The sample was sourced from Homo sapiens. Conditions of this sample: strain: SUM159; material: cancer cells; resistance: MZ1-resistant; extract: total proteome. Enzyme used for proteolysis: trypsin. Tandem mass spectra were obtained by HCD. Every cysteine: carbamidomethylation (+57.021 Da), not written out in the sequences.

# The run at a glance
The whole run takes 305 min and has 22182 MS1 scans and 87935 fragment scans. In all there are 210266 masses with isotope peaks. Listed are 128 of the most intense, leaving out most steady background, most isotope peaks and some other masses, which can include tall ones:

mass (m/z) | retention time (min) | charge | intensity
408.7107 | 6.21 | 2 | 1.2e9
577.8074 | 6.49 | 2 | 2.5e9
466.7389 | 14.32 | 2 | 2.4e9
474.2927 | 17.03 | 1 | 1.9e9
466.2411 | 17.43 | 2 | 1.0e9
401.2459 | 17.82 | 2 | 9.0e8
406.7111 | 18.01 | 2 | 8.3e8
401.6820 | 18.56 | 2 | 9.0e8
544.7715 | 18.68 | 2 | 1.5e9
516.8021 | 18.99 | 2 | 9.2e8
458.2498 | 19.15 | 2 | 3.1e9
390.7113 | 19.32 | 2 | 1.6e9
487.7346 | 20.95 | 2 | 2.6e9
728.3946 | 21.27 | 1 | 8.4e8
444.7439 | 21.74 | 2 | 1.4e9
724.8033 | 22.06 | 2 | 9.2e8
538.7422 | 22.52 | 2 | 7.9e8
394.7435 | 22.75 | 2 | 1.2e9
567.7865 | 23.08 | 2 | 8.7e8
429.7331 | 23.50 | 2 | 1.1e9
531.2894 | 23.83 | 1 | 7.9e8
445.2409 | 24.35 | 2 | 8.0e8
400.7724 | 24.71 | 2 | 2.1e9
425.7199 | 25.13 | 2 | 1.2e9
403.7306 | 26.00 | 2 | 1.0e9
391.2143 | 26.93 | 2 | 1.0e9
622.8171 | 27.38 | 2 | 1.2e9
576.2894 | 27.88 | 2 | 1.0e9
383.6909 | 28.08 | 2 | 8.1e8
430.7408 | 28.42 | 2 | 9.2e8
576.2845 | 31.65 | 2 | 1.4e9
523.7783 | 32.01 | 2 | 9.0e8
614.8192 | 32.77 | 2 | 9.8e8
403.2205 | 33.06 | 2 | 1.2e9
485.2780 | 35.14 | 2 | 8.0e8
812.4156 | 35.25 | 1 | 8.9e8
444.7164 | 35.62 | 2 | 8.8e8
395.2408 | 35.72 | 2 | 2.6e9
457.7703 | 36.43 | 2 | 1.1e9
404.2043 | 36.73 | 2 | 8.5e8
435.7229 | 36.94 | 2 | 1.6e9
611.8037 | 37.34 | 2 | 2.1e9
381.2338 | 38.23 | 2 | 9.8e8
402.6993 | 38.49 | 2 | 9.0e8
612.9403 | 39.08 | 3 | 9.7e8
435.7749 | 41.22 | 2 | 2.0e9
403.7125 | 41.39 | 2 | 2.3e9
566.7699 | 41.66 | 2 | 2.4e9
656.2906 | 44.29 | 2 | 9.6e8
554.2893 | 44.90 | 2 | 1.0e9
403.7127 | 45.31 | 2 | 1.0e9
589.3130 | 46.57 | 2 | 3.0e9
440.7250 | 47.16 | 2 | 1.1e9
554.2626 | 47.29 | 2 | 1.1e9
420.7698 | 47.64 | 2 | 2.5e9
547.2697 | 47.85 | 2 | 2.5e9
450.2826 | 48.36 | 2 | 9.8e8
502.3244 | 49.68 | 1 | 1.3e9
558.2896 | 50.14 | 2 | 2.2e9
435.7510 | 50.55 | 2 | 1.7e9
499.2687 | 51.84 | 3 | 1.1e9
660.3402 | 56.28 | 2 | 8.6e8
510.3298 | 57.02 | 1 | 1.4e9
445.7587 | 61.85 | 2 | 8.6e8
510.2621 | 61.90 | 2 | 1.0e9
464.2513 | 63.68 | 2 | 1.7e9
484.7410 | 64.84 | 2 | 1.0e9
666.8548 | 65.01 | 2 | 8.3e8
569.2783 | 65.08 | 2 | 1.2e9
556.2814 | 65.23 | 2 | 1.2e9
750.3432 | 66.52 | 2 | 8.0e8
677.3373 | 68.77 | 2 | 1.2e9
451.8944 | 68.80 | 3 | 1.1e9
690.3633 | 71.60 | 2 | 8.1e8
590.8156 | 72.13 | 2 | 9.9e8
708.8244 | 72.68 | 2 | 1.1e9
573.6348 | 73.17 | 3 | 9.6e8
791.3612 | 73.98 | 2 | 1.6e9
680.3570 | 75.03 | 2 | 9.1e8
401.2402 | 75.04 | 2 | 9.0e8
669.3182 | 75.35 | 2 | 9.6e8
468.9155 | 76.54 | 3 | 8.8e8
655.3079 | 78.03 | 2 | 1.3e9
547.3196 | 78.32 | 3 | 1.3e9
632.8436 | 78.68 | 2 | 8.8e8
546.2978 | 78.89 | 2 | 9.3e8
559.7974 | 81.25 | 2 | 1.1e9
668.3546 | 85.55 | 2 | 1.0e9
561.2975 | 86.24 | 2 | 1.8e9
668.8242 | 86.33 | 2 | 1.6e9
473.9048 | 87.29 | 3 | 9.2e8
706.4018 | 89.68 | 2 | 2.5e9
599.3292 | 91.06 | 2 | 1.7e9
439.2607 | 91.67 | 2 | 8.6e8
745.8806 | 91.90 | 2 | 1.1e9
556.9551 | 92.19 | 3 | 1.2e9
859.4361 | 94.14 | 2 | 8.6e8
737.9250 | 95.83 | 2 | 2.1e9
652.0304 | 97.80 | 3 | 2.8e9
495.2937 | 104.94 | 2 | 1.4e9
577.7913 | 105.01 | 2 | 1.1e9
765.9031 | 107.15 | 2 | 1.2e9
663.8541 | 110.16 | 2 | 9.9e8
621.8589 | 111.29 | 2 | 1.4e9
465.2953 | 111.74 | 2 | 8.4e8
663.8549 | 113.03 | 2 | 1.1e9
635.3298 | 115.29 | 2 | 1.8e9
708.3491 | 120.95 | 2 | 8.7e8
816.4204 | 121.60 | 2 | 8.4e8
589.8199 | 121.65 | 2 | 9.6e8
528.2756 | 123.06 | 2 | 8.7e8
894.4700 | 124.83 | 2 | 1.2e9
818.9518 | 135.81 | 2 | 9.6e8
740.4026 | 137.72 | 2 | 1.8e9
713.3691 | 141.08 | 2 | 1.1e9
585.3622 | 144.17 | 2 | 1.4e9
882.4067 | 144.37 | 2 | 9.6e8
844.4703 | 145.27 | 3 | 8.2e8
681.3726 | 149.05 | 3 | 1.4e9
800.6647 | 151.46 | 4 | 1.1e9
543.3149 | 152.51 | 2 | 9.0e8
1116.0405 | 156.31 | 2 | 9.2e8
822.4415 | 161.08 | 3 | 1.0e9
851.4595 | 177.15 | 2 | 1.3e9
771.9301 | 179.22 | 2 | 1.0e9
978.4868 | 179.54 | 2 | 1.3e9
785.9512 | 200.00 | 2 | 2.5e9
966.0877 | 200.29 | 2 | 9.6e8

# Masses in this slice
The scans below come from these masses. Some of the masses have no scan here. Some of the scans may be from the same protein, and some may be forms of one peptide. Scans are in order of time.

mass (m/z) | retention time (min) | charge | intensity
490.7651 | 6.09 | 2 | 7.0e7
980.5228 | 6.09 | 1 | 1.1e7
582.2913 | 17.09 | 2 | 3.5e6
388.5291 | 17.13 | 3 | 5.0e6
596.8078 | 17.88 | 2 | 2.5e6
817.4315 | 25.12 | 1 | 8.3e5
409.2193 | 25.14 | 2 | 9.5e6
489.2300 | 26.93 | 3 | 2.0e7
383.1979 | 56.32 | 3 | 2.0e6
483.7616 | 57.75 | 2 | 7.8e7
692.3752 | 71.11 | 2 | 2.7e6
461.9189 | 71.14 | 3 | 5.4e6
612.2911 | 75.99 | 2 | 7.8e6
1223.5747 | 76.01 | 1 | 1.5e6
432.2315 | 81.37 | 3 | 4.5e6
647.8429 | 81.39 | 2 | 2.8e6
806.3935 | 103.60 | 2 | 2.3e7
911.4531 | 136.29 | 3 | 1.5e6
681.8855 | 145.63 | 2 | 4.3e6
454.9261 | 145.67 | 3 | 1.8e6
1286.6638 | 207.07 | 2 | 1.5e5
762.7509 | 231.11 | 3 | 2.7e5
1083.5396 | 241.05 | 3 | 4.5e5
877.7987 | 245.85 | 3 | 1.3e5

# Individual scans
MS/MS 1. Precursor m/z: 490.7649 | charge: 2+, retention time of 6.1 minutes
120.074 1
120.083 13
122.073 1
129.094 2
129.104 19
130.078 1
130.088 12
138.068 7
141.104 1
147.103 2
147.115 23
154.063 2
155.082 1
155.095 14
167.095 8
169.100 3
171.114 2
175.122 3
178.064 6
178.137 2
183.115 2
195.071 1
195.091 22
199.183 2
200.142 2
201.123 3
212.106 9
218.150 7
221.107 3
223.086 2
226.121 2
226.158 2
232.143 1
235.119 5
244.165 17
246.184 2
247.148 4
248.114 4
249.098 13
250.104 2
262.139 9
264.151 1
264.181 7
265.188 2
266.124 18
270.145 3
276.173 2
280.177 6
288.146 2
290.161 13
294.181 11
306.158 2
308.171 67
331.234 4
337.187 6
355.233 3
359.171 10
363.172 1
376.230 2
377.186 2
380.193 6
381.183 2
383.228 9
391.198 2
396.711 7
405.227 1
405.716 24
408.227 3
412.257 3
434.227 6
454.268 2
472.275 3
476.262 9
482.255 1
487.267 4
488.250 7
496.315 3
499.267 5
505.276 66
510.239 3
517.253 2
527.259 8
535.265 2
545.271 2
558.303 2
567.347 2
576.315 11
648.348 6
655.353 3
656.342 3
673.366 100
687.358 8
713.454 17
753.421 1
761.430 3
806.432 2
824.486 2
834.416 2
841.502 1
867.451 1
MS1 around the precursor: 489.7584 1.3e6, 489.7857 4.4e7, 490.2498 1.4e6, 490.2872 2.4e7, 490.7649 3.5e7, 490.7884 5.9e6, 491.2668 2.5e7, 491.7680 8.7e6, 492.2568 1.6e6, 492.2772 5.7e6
Candidate: IGHPAPNFK (90%)
Peak identities: y1 (147.115), y2 (294.181), y3 (408.227), y4 (505.276), y5 (576.315), y6 (673.366), y6^2 (337.187), y7^2 (405.716), y8 (867.451), y8^2 (434.227), b2 (171.114), b3 (308.171), b4 (405.227), b5 (476.262), b7 (687.358), b8 (834.416), y1-NH3 (130.088), y3-NH3 (391.198), y4-H2O (487.267), y4-NH3 (488.250), y6-NH3 (656.342), b3-H2O (290.161), a3 (280.177), a8 (806.432), prec-NH3^2 (482.255), internal HP (235.119), internal HPA (306.158), internal PNF (359.171), internal PAPN (380.193), internal PAPNF (527.259), immonium F (120.083)
Probably co-isolated: HQPTAIIAK [z=2] - y2 (218.150), b2 (266.124), y3 (331.234), b5 (535.265), b6 (648.348), y7 (713.454), b7 (761.430)

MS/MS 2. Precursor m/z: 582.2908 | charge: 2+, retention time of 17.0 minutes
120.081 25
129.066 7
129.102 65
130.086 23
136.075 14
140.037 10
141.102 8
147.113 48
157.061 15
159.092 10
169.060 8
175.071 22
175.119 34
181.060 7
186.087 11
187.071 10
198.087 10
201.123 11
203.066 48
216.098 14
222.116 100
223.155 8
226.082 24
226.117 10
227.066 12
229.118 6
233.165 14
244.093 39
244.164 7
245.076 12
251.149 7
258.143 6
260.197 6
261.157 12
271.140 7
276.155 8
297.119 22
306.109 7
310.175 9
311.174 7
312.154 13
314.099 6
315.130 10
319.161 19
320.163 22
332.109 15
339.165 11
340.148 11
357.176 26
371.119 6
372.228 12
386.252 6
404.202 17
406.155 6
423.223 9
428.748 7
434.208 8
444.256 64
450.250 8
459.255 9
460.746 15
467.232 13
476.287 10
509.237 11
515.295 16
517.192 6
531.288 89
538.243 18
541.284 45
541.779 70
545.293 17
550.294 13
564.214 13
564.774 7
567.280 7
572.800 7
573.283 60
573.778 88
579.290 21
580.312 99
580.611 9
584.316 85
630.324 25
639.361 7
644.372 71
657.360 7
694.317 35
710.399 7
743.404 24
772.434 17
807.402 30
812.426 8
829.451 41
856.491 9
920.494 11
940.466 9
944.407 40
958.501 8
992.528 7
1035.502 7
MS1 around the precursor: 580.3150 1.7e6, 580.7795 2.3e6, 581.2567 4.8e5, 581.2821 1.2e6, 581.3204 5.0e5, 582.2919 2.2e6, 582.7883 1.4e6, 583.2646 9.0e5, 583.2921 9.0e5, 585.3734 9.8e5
Candidate: QDILDEM[Oxidation]RK (99%)
Peak identities: y1 (147.113), y3 (450.250), y4 (579.290), y5 (694.317), y6 (807.402), y6^2 (404.202), y7 (920.494), y7^2 (460.746), b2 (244.093), b3 (357.176), b8^2 (509.237), y1-H2O (129.102), y1-NH3 (130.086), y3-CH4SO (386.252), y4-CH4SO (515.295), y5-CH4SO (630.324), y6-CH4SO (743.404), y7-CH4SO (856.491), y7-CH4SO^2 (428.748), b2-H2O (226.082), b2-NH3 (227.066), b3-H2O (339.165), b3-NH3 (340.148), b5-H2O (567.280), a2 (216.098), prec-CH4SO^2 (550.294), prec-H2O^2 (573.283), prec-NH3^2 (573.778)

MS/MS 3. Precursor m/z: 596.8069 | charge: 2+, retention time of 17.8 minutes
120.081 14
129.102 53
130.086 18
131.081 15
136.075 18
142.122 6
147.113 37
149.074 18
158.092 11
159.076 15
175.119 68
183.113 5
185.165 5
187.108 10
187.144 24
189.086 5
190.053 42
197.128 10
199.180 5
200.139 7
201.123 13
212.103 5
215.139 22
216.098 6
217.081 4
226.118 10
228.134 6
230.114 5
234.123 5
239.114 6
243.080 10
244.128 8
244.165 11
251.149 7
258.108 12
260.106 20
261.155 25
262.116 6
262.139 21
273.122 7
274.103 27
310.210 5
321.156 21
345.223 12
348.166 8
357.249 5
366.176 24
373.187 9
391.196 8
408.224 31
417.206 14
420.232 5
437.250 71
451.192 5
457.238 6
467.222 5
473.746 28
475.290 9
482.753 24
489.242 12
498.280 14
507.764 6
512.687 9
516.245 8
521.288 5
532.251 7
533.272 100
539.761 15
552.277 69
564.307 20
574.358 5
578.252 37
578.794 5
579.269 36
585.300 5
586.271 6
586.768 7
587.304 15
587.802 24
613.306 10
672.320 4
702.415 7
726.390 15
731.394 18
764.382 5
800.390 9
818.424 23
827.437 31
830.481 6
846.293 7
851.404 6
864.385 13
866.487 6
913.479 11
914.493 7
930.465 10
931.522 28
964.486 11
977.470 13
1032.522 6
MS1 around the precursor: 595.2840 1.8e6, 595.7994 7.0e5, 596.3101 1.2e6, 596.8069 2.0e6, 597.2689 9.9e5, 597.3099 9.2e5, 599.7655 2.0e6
Candidate: DLHTLDSHVR (90%)
Peak identities: y1 (175.119), y4 (498.280), y5 (613.306), y6 (726.390), y7 (827.437), y8 (964.486), y8^2 (482.753), b3 (366.176), b4 (467.222), b6^2 (348.166), y1-NH3 (158.092), y8-H2O^2 (473.746), a2 (201.123), prec-H2O^2 (587.802)

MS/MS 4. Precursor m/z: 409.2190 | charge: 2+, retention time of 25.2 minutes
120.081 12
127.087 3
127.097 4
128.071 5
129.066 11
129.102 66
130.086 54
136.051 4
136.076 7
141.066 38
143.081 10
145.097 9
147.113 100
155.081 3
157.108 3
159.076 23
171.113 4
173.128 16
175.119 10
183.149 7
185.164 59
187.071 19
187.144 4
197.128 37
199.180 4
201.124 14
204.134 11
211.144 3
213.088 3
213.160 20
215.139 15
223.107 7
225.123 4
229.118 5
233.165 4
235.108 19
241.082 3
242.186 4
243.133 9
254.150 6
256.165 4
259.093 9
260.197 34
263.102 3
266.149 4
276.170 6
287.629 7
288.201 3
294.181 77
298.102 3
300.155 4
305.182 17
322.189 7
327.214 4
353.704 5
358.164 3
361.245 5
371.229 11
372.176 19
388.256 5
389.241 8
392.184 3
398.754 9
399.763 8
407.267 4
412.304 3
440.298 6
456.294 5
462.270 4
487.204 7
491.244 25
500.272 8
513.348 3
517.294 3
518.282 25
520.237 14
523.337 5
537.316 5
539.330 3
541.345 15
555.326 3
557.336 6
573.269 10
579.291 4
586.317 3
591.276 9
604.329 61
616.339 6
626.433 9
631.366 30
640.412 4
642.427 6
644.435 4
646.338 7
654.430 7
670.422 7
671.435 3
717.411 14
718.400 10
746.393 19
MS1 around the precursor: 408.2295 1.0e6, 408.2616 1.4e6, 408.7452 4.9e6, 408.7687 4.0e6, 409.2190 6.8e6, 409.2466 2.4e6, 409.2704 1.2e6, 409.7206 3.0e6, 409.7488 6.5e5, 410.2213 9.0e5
Candidate: ADIEEIK (99%)
Peak identities: y1 (147.113), y2 (260.197), y3 (389.241), y4 (518.282), y5 (631.366), y6 (746.393), b2 (187.071), b3 (300.155), y1-H2O (129.102), y1-NH3 (130.086), y2-H2O (242.186), y3-H2O (371.229), y4-H2O (500.272), a2 (159.076), internal DIE (358.164), internal IEE (372.176), internal DIEE (487.204)

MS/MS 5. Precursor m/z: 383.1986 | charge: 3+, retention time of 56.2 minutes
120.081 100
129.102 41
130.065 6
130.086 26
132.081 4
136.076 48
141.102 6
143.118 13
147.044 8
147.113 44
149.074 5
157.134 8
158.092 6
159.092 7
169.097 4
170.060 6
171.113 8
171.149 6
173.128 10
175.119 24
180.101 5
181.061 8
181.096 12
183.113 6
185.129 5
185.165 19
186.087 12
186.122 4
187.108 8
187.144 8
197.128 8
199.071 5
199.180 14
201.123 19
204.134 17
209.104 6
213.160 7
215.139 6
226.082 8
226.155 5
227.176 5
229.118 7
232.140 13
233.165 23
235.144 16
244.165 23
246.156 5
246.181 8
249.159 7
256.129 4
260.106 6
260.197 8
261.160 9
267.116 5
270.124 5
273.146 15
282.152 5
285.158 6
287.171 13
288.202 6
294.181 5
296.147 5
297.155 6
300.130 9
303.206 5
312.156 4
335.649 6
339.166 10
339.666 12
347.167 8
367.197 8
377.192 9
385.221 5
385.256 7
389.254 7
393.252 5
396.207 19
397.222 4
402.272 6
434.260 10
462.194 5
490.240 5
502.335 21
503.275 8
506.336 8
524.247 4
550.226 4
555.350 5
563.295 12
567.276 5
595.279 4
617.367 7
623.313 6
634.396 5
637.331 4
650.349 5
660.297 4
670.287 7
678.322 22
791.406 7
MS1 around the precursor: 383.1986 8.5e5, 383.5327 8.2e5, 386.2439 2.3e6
Compared with scan 2, this peptide measures about 15.99 Da lighter. Recurring here: that scan's y1. Shifted by that mass, divided by the ion's charge: scan 2's y4 to 563.295, y5 to 678.322, y6 to 791.406, y6^2 to 396.207.
Candidate: QDILDEMRK (99%)
Peak identities: y1 (147.113), y4 (563.295), y4^2 (282.152), y5 (678.322), y5^2 (339.666), y6 (791.406), y6^2 (396.207), y1-H2O (129.102), y1-NH3 (130.086), y4-H2O^2 (273.146), b2-H2O (226.082), b3-H2O (339.166), b5-H2O (567.276), prec-H2O^3 (377.192)

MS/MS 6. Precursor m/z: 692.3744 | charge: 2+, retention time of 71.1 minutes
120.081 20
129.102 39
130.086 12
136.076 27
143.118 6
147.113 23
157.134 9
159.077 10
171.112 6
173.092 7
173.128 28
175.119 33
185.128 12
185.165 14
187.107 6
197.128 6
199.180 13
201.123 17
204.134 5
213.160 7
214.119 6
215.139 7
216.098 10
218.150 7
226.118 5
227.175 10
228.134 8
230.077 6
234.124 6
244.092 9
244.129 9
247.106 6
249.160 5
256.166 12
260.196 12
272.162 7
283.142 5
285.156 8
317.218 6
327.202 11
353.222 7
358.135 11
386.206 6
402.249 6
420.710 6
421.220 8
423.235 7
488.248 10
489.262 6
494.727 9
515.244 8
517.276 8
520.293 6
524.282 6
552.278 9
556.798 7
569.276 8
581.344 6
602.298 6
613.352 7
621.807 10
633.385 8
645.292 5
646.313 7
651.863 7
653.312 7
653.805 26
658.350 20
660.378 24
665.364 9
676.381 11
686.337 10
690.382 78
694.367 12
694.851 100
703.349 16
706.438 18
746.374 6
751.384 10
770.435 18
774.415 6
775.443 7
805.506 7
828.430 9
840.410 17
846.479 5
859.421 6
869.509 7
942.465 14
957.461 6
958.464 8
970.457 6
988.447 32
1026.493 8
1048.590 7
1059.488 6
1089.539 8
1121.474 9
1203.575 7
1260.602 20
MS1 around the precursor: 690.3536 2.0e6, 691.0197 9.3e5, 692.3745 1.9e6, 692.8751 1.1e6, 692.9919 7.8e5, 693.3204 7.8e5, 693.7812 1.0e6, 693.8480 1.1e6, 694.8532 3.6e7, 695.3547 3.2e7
Candidate: SALNEVHLVVM[Oxidation]R (90%)
Peak identities: y1 (175.119), y3 (421.220), y4 (520.293), y5 (633.385), y6 (770.435), y7 (869.509), y9^2 (556.798), y10^2 (613.352), b2 (159.077), b3 (272.162), b4 (386.206), b5 (515.244), b7 (751.384), y6-CH4SO (706.438), y7-CH4SO (805.506), y9-CH4SO (1048.590), y10-CH4SO^2 (581.344), prec-CH4SO^2 (660.378)
Probably co-isolated: NDQWHWDNIR [z=2] - b2 (230.077), b3 (358.135), y3 (402.249), y4 (517.276), y6 (840.410), y7 (1026.493)

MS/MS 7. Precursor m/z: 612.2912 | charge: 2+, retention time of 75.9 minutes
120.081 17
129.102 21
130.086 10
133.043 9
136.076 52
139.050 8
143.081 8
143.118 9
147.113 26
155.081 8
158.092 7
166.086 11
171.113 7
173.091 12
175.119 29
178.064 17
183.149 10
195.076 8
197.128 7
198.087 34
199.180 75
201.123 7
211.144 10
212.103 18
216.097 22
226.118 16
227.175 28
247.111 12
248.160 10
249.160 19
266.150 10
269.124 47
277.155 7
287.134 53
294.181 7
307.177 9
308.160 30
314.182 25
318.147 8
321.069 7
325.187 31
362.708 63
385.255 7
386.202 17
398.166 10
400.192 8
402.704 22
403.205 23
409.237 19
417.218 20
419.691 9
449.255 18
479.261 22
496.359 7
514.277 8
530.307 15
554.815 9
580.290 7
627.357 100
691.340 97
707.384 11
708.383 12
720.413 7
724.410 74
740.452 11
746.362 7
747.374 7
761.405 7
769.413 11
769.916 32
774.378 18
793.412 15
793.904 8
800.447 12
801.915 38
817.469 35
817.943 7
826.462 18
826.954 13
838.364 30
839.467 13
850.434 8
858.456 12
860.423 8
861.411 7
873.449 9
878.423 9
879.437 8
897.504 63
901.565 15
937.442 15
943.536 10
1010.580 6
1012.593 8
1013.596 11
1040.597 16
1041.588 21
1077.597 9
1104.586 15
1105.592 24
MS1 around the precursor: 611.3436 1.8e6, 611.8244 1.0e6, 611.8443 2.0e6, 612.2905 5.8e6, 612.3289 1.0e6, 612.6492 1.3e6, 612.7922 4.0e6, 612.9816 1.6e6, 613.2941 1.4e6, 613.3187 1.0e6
Candidate: [Carbamyl]-ATAVM[Oxidation]PDGQFK (85%)
Peak identities: y1 (147.113), y2 (294.181), y4 (479.261), y6 (691.340), y7^2 (419.691), y8 (937.442), b2 (216.097), b3 (287.134), b4 (386.202), y1-H2O (129.102), y1-NH3 (130.086), y2-NH3 (277.155), y7-CH4SO (774.378), y8-CH4SO (873.449), b2-H2O (198.087), b3-H2O (269.124), prec-CH4SO^2 (580.290), internal AVM[Oxidation] (318.147), internal PDGQ (398.166), immonium F (120.081)

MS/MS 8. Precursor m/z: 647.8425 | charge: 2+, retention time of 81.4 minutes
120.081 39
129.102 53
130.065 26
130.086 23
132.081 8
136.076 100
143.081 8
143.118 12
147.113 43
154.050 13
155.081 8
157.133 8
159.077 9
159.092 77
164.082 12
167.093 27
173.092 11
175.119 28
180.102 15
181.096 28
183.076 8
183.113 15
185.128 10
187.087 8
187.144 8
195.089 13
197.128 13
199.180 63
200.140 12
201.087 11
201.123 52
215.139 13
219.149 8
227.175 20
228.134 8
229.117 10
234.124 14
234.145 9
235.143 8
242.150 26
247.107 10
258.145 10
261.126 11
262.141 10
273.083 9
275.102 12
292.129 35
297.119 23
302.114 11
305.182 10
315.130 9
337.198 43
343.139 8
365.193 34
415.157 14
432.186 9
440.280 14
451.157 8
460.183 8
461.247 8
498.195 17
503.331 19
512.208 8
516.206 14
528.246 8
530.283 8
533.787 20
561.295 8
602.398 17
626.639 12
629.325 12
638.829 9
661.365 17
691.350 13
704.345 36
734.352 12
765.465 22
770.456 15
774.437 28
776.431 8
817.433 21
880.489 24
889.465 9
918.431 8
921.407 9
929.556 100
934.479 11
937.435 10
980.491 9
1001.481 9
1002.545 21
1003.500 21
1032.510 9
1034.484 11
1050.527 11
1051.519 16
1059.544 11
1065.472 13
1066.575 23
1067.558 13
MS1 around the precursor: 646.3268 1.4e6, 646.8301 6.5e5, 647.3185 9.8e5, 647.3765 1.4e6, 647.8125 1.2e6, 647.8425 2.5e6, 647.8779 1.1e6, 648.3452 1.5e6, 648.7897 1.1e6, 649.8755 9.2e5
Candidate: EVWDYVTVRK (99%)
Peak identities: y1 (147.113), y4 (503.331), y5 (602.398), y6 (765.465), y7 (880.489), y8 (1066.575), y8^2 (533.787), b2 (229.117), y1-H2O (129.102), y1-NH3 (130.086), a2 (201.123), immonium Y (136.076), immonium W (159.092)

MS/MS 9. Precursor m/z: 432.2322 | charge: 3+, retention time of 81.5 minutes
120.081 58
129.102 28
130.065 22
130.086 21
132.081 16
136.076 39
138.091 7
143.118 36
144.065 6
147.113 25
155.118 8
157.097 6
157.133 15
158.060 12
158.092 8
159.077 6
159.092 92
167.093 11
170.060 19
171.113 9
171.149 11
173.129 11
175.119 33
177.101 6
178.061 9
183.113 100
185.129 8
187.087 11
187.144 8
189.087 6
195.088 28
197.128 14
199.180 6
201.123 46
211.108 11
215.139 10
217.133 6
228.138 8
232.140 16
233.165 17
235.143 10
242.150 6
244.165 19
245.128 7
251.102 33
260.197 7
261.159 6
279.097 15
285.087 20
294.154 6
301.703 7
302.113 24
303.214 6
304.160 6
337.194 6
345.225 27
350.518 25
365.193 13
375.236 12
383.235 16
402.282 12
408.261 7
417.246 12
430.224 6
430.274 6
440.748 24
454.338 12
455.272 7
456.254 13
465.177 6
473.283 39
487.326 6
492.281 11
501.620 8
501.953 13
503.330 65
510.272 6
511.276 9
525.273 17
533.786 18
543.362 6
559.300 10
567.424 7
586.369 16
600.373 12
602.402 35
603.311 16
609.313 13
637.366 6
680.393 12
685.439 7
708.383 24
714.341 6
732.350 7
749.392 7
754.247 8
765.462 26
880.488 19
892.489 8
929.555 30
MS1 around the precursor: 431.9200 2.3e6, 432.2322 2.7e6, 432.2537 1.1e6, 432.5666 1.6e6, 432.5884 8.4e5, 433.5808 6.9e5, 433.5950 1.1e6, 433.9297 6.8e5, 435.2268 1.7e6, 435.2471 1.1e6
The same neutral mass as scan 8, in a different charge state and at about the same time. The peaks in common include that scan's y1, y4, y5, y6, y7 and y8^2.
Candidate: EVWDYVTVRK (99%)
Peak identities: y1 (147.113), y2 (303.214), y3 (402.282), y4 (503.330), y5 (602.402), y5^2 (301.703), y6 (765.462), y6^2 (383.235), y7 (880.488), y7^2 (440.748), y8^2 (533.786), y1-H2O (129.102), y1-NH3 (130.086), y8-NH3^2 (525.273), b2-H2O (211.108), a2 (201.123), internal WDY (465.177), immonium Y (136.076), immonium W (159.092)
Probably co-isolated: AVGHPFVIQLGR [z=3] - b2 (171.113), y1 (175.119), y2 (232.140), y3 (345.225), b4 (365.193), y4 (473.283), y5 (586.369), b6 (609.313), y6 (685.439), b7 (708.383), y8 (929.555)

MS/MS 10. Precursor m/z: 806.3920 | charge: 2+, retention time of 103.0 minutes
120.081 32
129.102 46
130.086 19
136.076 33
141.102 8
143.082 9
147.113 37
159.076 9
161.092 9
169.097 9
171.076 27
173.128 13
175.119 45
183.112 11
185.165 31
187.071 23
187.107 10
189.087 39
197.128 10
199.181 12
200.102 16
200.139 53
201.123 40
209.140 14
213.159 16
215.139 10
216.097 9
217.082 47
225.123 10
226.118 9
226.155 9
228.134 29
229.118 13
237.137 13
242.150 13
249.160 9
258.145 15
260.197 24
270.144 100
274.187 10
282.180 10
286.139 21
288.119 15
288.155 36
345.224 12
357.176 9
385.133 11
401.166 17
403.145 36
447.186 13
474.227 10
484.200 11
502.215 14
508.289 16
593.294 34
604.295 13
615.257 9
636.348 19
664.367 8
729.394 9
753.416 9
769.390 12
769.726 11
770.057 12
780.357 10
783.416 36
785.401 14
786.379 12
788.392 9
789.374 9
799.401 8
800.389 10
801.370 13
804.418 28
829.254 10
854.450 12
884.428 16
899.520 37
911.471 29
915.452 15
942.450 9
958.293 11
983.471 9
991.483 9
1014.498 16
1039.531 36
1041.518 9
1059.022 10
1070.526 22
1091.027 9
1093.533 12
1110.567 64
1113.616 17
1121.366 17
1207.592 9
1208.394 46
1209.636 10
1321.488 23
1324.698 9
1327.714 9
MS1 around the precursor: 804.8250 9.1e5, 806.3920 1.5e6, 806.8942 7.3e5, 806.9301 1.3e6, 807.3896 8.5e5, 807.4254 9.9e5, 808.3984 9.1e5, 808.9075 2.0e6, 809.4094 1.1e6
Candidate: SEADVAQQFQYAVR (99%)
Peak identities: y1 (175.119), y2 (274.187), y3 (345.224), y4 (508.289), y5 (636.348), y6 (783.416), y7 (911.471), y8 (1039.531), y9 (1110.567), y10 (1209.636), b2 (217.082), b3 (288.119), b4 (403.145), b5 (502.215), y9-NH3 (1093.533), b4-H2O (385.133), b5-H2O (484.200), a2 (189.087), internal ADV (286.139), internal ADVA (357.176), immonium F (120.081), immonium Y (136.076)

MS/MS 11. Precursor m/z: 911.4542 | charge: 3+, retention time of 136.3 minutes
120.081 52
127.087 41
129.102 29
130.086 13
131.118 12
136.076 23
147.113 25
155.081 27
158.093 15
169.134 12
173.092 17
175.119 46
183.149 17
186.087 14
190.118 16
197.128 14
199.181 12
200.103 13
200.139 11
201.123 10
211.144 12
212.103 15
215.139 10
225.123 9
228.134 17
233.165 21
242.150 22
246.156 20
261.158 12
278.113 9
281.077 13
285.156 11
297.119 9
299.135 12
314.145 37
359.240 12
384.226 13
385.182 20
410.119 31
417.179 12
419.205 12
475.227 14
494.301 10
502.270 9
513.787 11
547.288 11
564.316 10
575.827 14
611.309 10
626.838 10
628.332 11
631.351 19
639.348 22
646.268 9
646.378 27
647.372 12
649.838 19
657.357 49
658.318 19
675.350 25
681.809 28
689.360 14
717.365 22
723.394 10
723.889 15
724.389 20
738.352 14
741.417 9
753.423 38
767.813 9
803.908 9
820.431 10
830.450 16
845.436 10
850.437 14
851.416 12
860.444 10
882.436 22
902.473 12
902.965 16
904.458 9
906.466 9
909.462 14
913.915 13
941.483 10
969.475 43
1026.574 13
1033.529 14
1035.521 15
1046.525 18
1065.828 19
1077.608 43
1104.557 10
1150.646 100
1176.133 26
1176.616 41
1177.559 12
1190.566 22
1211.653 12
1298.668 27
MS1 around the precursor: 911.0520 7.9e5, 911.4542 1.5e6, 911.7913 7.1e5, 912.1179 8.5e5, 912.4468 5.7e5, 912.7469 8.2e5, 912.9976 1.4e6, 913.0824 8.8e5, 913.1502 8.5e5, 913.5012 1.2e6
Candidate: TDTGRGNGPLPLGGSGLM[Oxidation]EEM[Oxidation]SALLAR (60%)
Peak identities: y1 (175.119), y2 (246.156), y3 (359.240), y8 (906.466), y9 (1035.521), y17^2 (882.436), b10 (969.475), y1-NH3 (158.093), y17-CH4SO^2 (850.437), a10 (941.483)

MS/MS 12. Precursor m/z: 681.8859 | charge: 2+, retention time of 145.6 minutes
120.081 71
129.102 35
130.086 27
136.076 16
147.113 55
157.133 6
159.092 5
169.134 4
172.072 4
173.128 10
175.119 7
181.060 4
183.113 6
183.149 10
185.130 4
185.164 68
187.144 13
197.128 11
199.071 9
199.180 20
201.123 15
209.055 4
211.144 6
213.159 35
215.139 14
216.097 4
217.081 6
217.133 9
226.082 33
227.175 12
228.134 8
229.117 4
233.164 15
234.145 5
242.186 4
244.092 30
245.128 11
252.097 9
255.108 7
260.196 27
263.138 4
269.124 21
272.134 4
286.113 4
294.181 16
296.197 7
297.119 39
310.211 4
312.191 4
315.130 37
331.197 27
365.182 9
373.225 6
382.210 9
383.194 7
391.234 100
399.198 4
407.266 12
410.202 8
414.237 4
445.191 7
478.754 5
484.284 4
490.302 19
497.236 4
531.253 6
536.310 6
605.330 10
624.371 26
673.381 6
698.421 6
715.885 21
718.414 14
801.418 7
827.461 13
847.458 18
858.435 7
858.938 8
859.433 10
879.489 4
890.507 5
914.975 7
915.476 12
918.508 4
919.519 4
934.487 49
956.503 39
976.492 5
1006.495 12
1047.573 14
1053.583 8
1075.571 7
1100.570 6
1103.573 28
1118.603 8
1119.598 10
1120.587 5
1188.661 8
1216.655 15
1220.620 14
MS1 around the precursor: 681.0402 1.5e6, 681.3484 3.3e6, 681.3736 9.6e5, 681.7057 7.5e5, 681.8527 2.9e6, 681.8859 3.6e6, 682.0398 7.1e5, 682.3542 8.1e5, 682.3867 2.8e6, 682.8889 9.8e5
Candidate: DRLVTLEEFLK (99%)
Peak identities: y1 (147.113), y2 (260.196), y3 (407.266), y4 (536.310), y7 (879.489), y10^2 (624.371), b2 (272.134), b4 (484.284), b6 (698.421), b7 (827.461), b7^2 (414.237), b8 (956.503), b8^2 (478.754), b9 (1103.573), b10 (1216.655), y1-H2O (129.102), y1-NH3 (130.086), y2-H2O (242.186), b2-NH3 (255.108), a9 (1075.571), a10 (1188.661), immonium F (120.081)

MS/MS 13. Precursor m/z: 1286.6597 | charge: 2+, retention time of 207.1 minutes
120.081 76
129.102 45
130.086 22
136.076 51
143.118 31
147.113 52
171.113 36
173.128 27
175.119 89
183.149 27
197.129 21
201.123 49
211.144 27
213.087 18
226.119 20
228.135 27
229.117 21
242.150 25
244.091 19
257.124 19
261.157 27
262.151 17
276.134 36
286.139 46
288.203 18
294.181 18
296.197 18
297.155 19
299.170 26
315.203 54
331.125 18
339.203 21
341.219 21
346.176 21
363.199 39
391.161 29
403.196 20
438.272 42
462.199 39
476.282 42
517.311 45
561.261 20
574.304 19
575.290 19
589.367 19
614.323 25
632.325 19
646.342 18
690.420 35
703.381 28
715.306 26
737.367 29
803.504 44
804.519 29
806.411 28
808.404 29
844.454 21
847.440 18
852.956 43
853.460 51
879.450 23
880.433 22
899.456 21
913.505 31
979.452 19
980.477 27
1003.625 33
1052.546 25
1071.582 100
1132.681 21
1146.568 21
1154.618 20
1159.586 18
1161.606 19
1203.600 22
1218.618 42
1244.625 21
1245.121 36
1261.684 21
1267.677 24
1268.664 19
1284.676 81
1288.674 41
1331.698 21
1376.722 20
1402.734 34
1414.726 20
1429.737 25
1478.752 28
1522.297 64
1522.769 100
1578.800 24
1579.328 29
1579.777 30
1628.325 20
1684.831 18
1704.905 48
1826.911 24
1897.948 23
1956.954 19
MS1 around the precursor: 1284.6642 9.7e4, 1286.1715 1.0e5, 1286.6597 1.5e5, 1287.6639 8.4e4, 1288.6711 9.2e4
Candidate: FQDAVLANSFFIM[Oxidation]PATVADATAVR isolated at M+1 (99%)
Peak identities: y1 (175.119), y5 (517.311), y6 (632.325), y7 (703.381), y11 (1071.582), y12 (1218.618), y13 (1331.698), y14 (1478.752), y17 (1826.911), y18 (1897.948), b2 (276.134), b3 (391.161), b4 (462.199), b5 (561.261), y6-H2O (614.323), y12-CH4SO (1154.618), y23-H2O^2 (1203.600), b14-H2O (1579.777), internal DAV (286.139), internal LAN (299.170), immonium F (120.081)

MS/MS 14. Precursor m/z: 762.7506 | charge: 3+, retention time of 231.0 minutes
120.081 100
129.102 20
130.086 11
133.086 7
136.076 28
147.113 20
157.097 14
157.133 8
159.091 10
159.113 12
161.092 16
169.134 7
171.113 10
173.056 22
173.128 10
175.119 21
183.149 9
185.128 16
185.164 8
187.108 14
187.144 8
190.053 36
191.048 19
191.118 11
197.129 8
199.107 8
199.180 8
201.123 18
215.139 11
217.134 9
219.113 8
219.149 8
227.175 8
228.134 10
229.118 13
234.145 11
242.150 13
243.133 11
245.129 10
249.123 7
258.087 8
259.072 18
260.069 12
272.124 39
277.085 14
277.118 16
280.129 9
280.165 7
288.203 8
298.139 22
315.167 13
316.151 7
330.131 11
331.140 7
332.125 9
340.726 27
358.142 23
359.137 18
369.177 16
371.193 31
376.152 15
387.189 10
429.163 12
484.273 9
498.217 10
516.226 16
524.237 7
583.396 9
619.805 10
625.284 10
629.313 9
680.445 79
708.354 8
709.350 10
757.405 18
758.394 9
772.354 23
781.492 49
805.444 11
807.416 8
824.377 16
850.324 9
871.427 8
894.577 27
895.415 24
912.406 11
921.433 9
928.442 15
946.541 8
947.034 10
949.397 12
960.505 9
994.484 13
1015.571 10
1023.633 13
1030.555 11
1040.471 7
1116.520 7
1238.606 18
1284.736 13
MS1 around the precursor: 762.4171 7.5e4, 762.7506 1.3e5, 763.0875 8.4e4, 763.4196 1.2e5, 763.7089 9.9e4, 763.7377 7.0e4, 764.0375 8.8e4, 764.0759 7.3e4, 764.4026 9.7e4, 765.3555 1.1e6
Candidate: unknown

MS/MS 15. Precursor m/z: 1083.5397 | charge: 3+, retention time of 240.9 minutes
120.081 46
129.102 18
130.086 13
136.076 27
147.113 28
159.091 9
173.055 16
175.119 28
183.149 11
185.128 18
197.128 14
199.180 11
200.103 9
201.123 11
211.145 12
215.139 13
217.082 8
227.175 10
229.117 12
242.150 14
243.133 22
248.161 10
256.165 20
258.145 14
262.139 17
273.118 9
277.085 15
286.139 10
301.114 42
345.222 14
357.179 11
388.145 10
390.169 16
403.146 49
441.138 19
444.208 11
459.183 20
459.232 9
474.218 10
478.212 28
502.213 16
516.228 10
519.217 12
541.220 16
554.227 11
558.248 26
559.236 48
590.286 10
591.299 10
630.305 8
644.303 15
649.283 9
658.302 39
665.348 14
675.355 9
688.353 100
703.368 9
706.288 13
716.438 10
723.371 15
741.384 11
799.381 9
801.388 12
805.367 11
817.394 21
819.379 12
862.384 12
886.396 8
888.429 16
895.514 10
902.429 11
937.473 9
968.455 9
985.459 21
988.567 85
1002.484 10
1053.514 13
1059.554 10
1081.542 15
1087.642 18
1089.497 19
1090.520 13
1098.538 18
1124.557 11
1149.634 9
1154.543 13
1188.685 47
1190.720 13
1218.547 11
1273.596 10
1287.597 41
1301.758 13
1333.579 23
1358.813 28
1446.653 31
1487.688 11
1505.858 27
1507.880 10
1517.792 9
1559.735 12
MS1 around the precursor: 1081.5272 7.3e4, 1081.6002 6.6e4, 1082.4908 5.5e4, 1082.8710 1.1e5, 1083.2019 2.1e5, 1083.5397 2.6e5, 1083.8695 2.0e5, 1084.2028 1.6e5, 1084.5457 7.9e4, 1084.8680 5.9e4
Candidate: DSGGAAVAEQVLSIM[Oxidation]EIILDESNAEPLSEDK isolated at M+2 (90%)
Peak identities: y1 (147.113), y2 (262.139), y4 (478.212), y5 (591.299), y6 (688.353), y7 (817.394), y8 (888.429), y9 (1002.484), y10 (1089.497), y11 (1218.547), y12 (1333.579), y13 (1446.653), y14 (1559.735), b5 (388.145), b6 (459.183), b7 (558.248), b10 (886.396), b11 (985.459), b12 (1098.538), y1-H2O (129.102), y1-NH3 (130.086), y7-H2O (799.381), internal GAA (200.103), internal AAV (242.150), internal SNA (273.118), internal EQV (357.179), internal IM[Oxidation]E (390.169)

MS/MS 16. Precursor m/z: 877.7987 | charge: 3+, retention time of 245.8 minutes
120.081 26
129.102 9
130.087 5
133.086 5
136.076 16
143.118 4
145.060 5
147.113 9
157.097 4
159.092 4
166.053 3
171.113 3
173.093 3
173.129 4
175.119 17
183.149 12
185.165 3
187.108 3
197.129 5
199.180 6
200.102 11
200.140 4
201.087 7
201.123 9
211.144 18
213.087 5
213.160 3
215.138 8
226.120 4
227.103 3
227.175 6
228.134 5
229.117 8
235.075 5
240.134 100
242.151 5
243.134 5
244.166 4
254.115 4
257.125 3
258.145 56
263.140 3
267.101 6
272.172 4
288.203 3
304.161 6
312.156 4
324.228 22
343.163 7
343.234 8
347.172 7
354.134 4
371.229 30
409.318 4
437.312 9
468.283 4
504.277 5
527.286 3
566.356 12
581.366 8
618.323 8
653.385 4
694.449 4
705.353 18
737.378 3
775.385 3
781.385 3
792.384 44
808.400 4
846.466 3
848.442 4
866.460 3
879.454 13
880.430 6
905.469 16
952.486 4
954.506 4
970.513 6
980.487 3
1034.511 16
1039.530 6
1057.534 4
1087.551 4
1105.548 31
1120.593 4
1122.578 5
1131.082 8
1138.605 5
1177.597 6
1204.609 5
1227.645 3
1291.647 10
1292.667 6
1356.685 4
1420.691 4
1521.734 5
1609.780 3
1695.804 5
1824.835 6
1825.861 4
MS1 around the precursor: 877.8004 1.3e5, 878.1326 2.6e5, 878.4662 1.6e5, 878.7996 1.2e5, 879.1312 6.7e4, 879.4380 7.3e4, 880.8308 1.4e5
Candidate: [Carbamyl]-TLLPLLLESSTESVAEISSNSLER (90%)
Peak identities: y1 (175.119), y2 (304.161), y4 (504.277), y5 (618.323), y6 (705.353), y7 (792.384), y8 (905.469), y9 (1034.511), y10 (1105.548), y11 (1204.609), y12 (1291.647), y13 (1420.691), y14 (1521.734), y16 (1695.804), y17 (1824.835), y21^2 (1131.082), b1 (145.060), b2 (258.145), b3 (371.229), b4 (468.283), b5 (581.366), b6 (694.449), b2-H2O (240.134), a3 (343.234), internal VA-CO (143.118), internal VA (171.113), internal AE-CO (173.093), internal IS-CO (173.129), internal LP-CO (183.149), internal SV (187.108), internal LL-CO (199.180), internal AE (201.087), internal IS (201.123), internal LP (211.144), internal LE-CO (215.138), internal LL (227.175), internal LE (243.134), internal LLP (324.228), internal LLPL (437.312), internal PLLLE (566.356), internal PLLLES (653.385)

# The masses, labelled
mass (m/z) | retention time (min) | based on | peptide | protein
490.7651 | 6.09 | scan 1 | IGHPAPNFK | PRDX1
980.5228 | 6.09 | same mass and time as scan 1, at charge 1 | IGHPAPNFK | PRDX1
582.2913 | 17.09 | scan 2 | QDILDEM[Oxidation]RK | ENAH
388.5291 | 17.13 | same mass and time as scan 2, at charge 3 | QDILDEM[Oxidation]RK | ENAH
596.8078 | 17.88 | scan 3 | DLHTLDSHVR | UBR4
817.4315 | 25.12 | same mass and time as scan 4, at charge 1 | ADIEEIK | NUCB2
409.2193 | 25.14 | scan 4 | ADIEEIK | NUCB2
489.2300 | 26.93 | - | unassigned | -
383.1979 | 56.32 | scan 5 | QDILDEMRK | ENAH
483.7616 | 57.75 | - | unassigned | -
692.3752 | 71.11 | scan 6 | SALNEVHLVVM[Oxidation]R | UBR4
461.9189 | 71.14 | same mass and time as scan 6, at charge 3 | SALNEVHLVVM[Oxidation]R | UBR4
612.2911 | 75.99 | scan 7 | [Carbamyl]-ATAVM[Oxidation]PDGQFK | PRDX1
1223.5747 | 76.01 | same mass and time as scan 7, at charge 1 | [Carbamyl]-ATAVM[Oxidation]PDGQFK | PRDX1
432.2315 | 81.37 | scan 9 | EVWDYVTVRK | SCPEP1
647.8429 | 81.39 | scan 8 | EVWDYVTVRK | SCPEP1
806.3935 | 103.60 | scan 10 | SEADVAQQFQYAVR | TUBGCP3
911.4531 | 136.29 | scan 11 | TDTGRGNGPLPLGGSGLM[Oxidation]EEM[Oxidation]SALLAR (uncertain) | ENAH, if the peptide is right
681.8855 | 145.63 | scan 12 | DRLVTLEEFLK | NUCB2
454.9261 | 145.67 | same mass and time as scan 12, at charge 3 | DRLVTLEEFLK | NUCB2
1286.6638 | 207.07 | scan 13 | FQDAVLANSFFIM[Oxidation]PATVADATAVR isolated at M+1 | UBR4
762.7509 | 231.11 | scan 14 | unassigned | -
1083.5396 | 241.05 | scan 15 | DSGGAAVAEQVLSIM[Oxidation]EIILDESNAEPLSEDK isolated at M+2 | UBR4
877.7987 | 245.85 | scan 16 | [Carbamyl]-TLLPLLLESSTESVAEISSNSLER | UBR4

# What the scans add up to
- Scans 1 and 7: 2 peptides of Peroxiredoxin-1 (PRDX1, Q06830). These scans cover residues 8-27 of its 199 residues.
- Scans 3, 6, 13, 15 and 16: 5 peptides of E3 ubiquitin-protein ligase UBR4 (UBR4, Q5T4S7). These scans cover residues 273-296, 1313-1336, 3046-3057, 3229-3238 and 4552-4582 of its 5183 residues.
- Scans 4 and 12: 2 peptides of Nucleobindin-2 (NUCB2, P80303). These scans cover residues 78-84 and 310-320 of its 420 residues.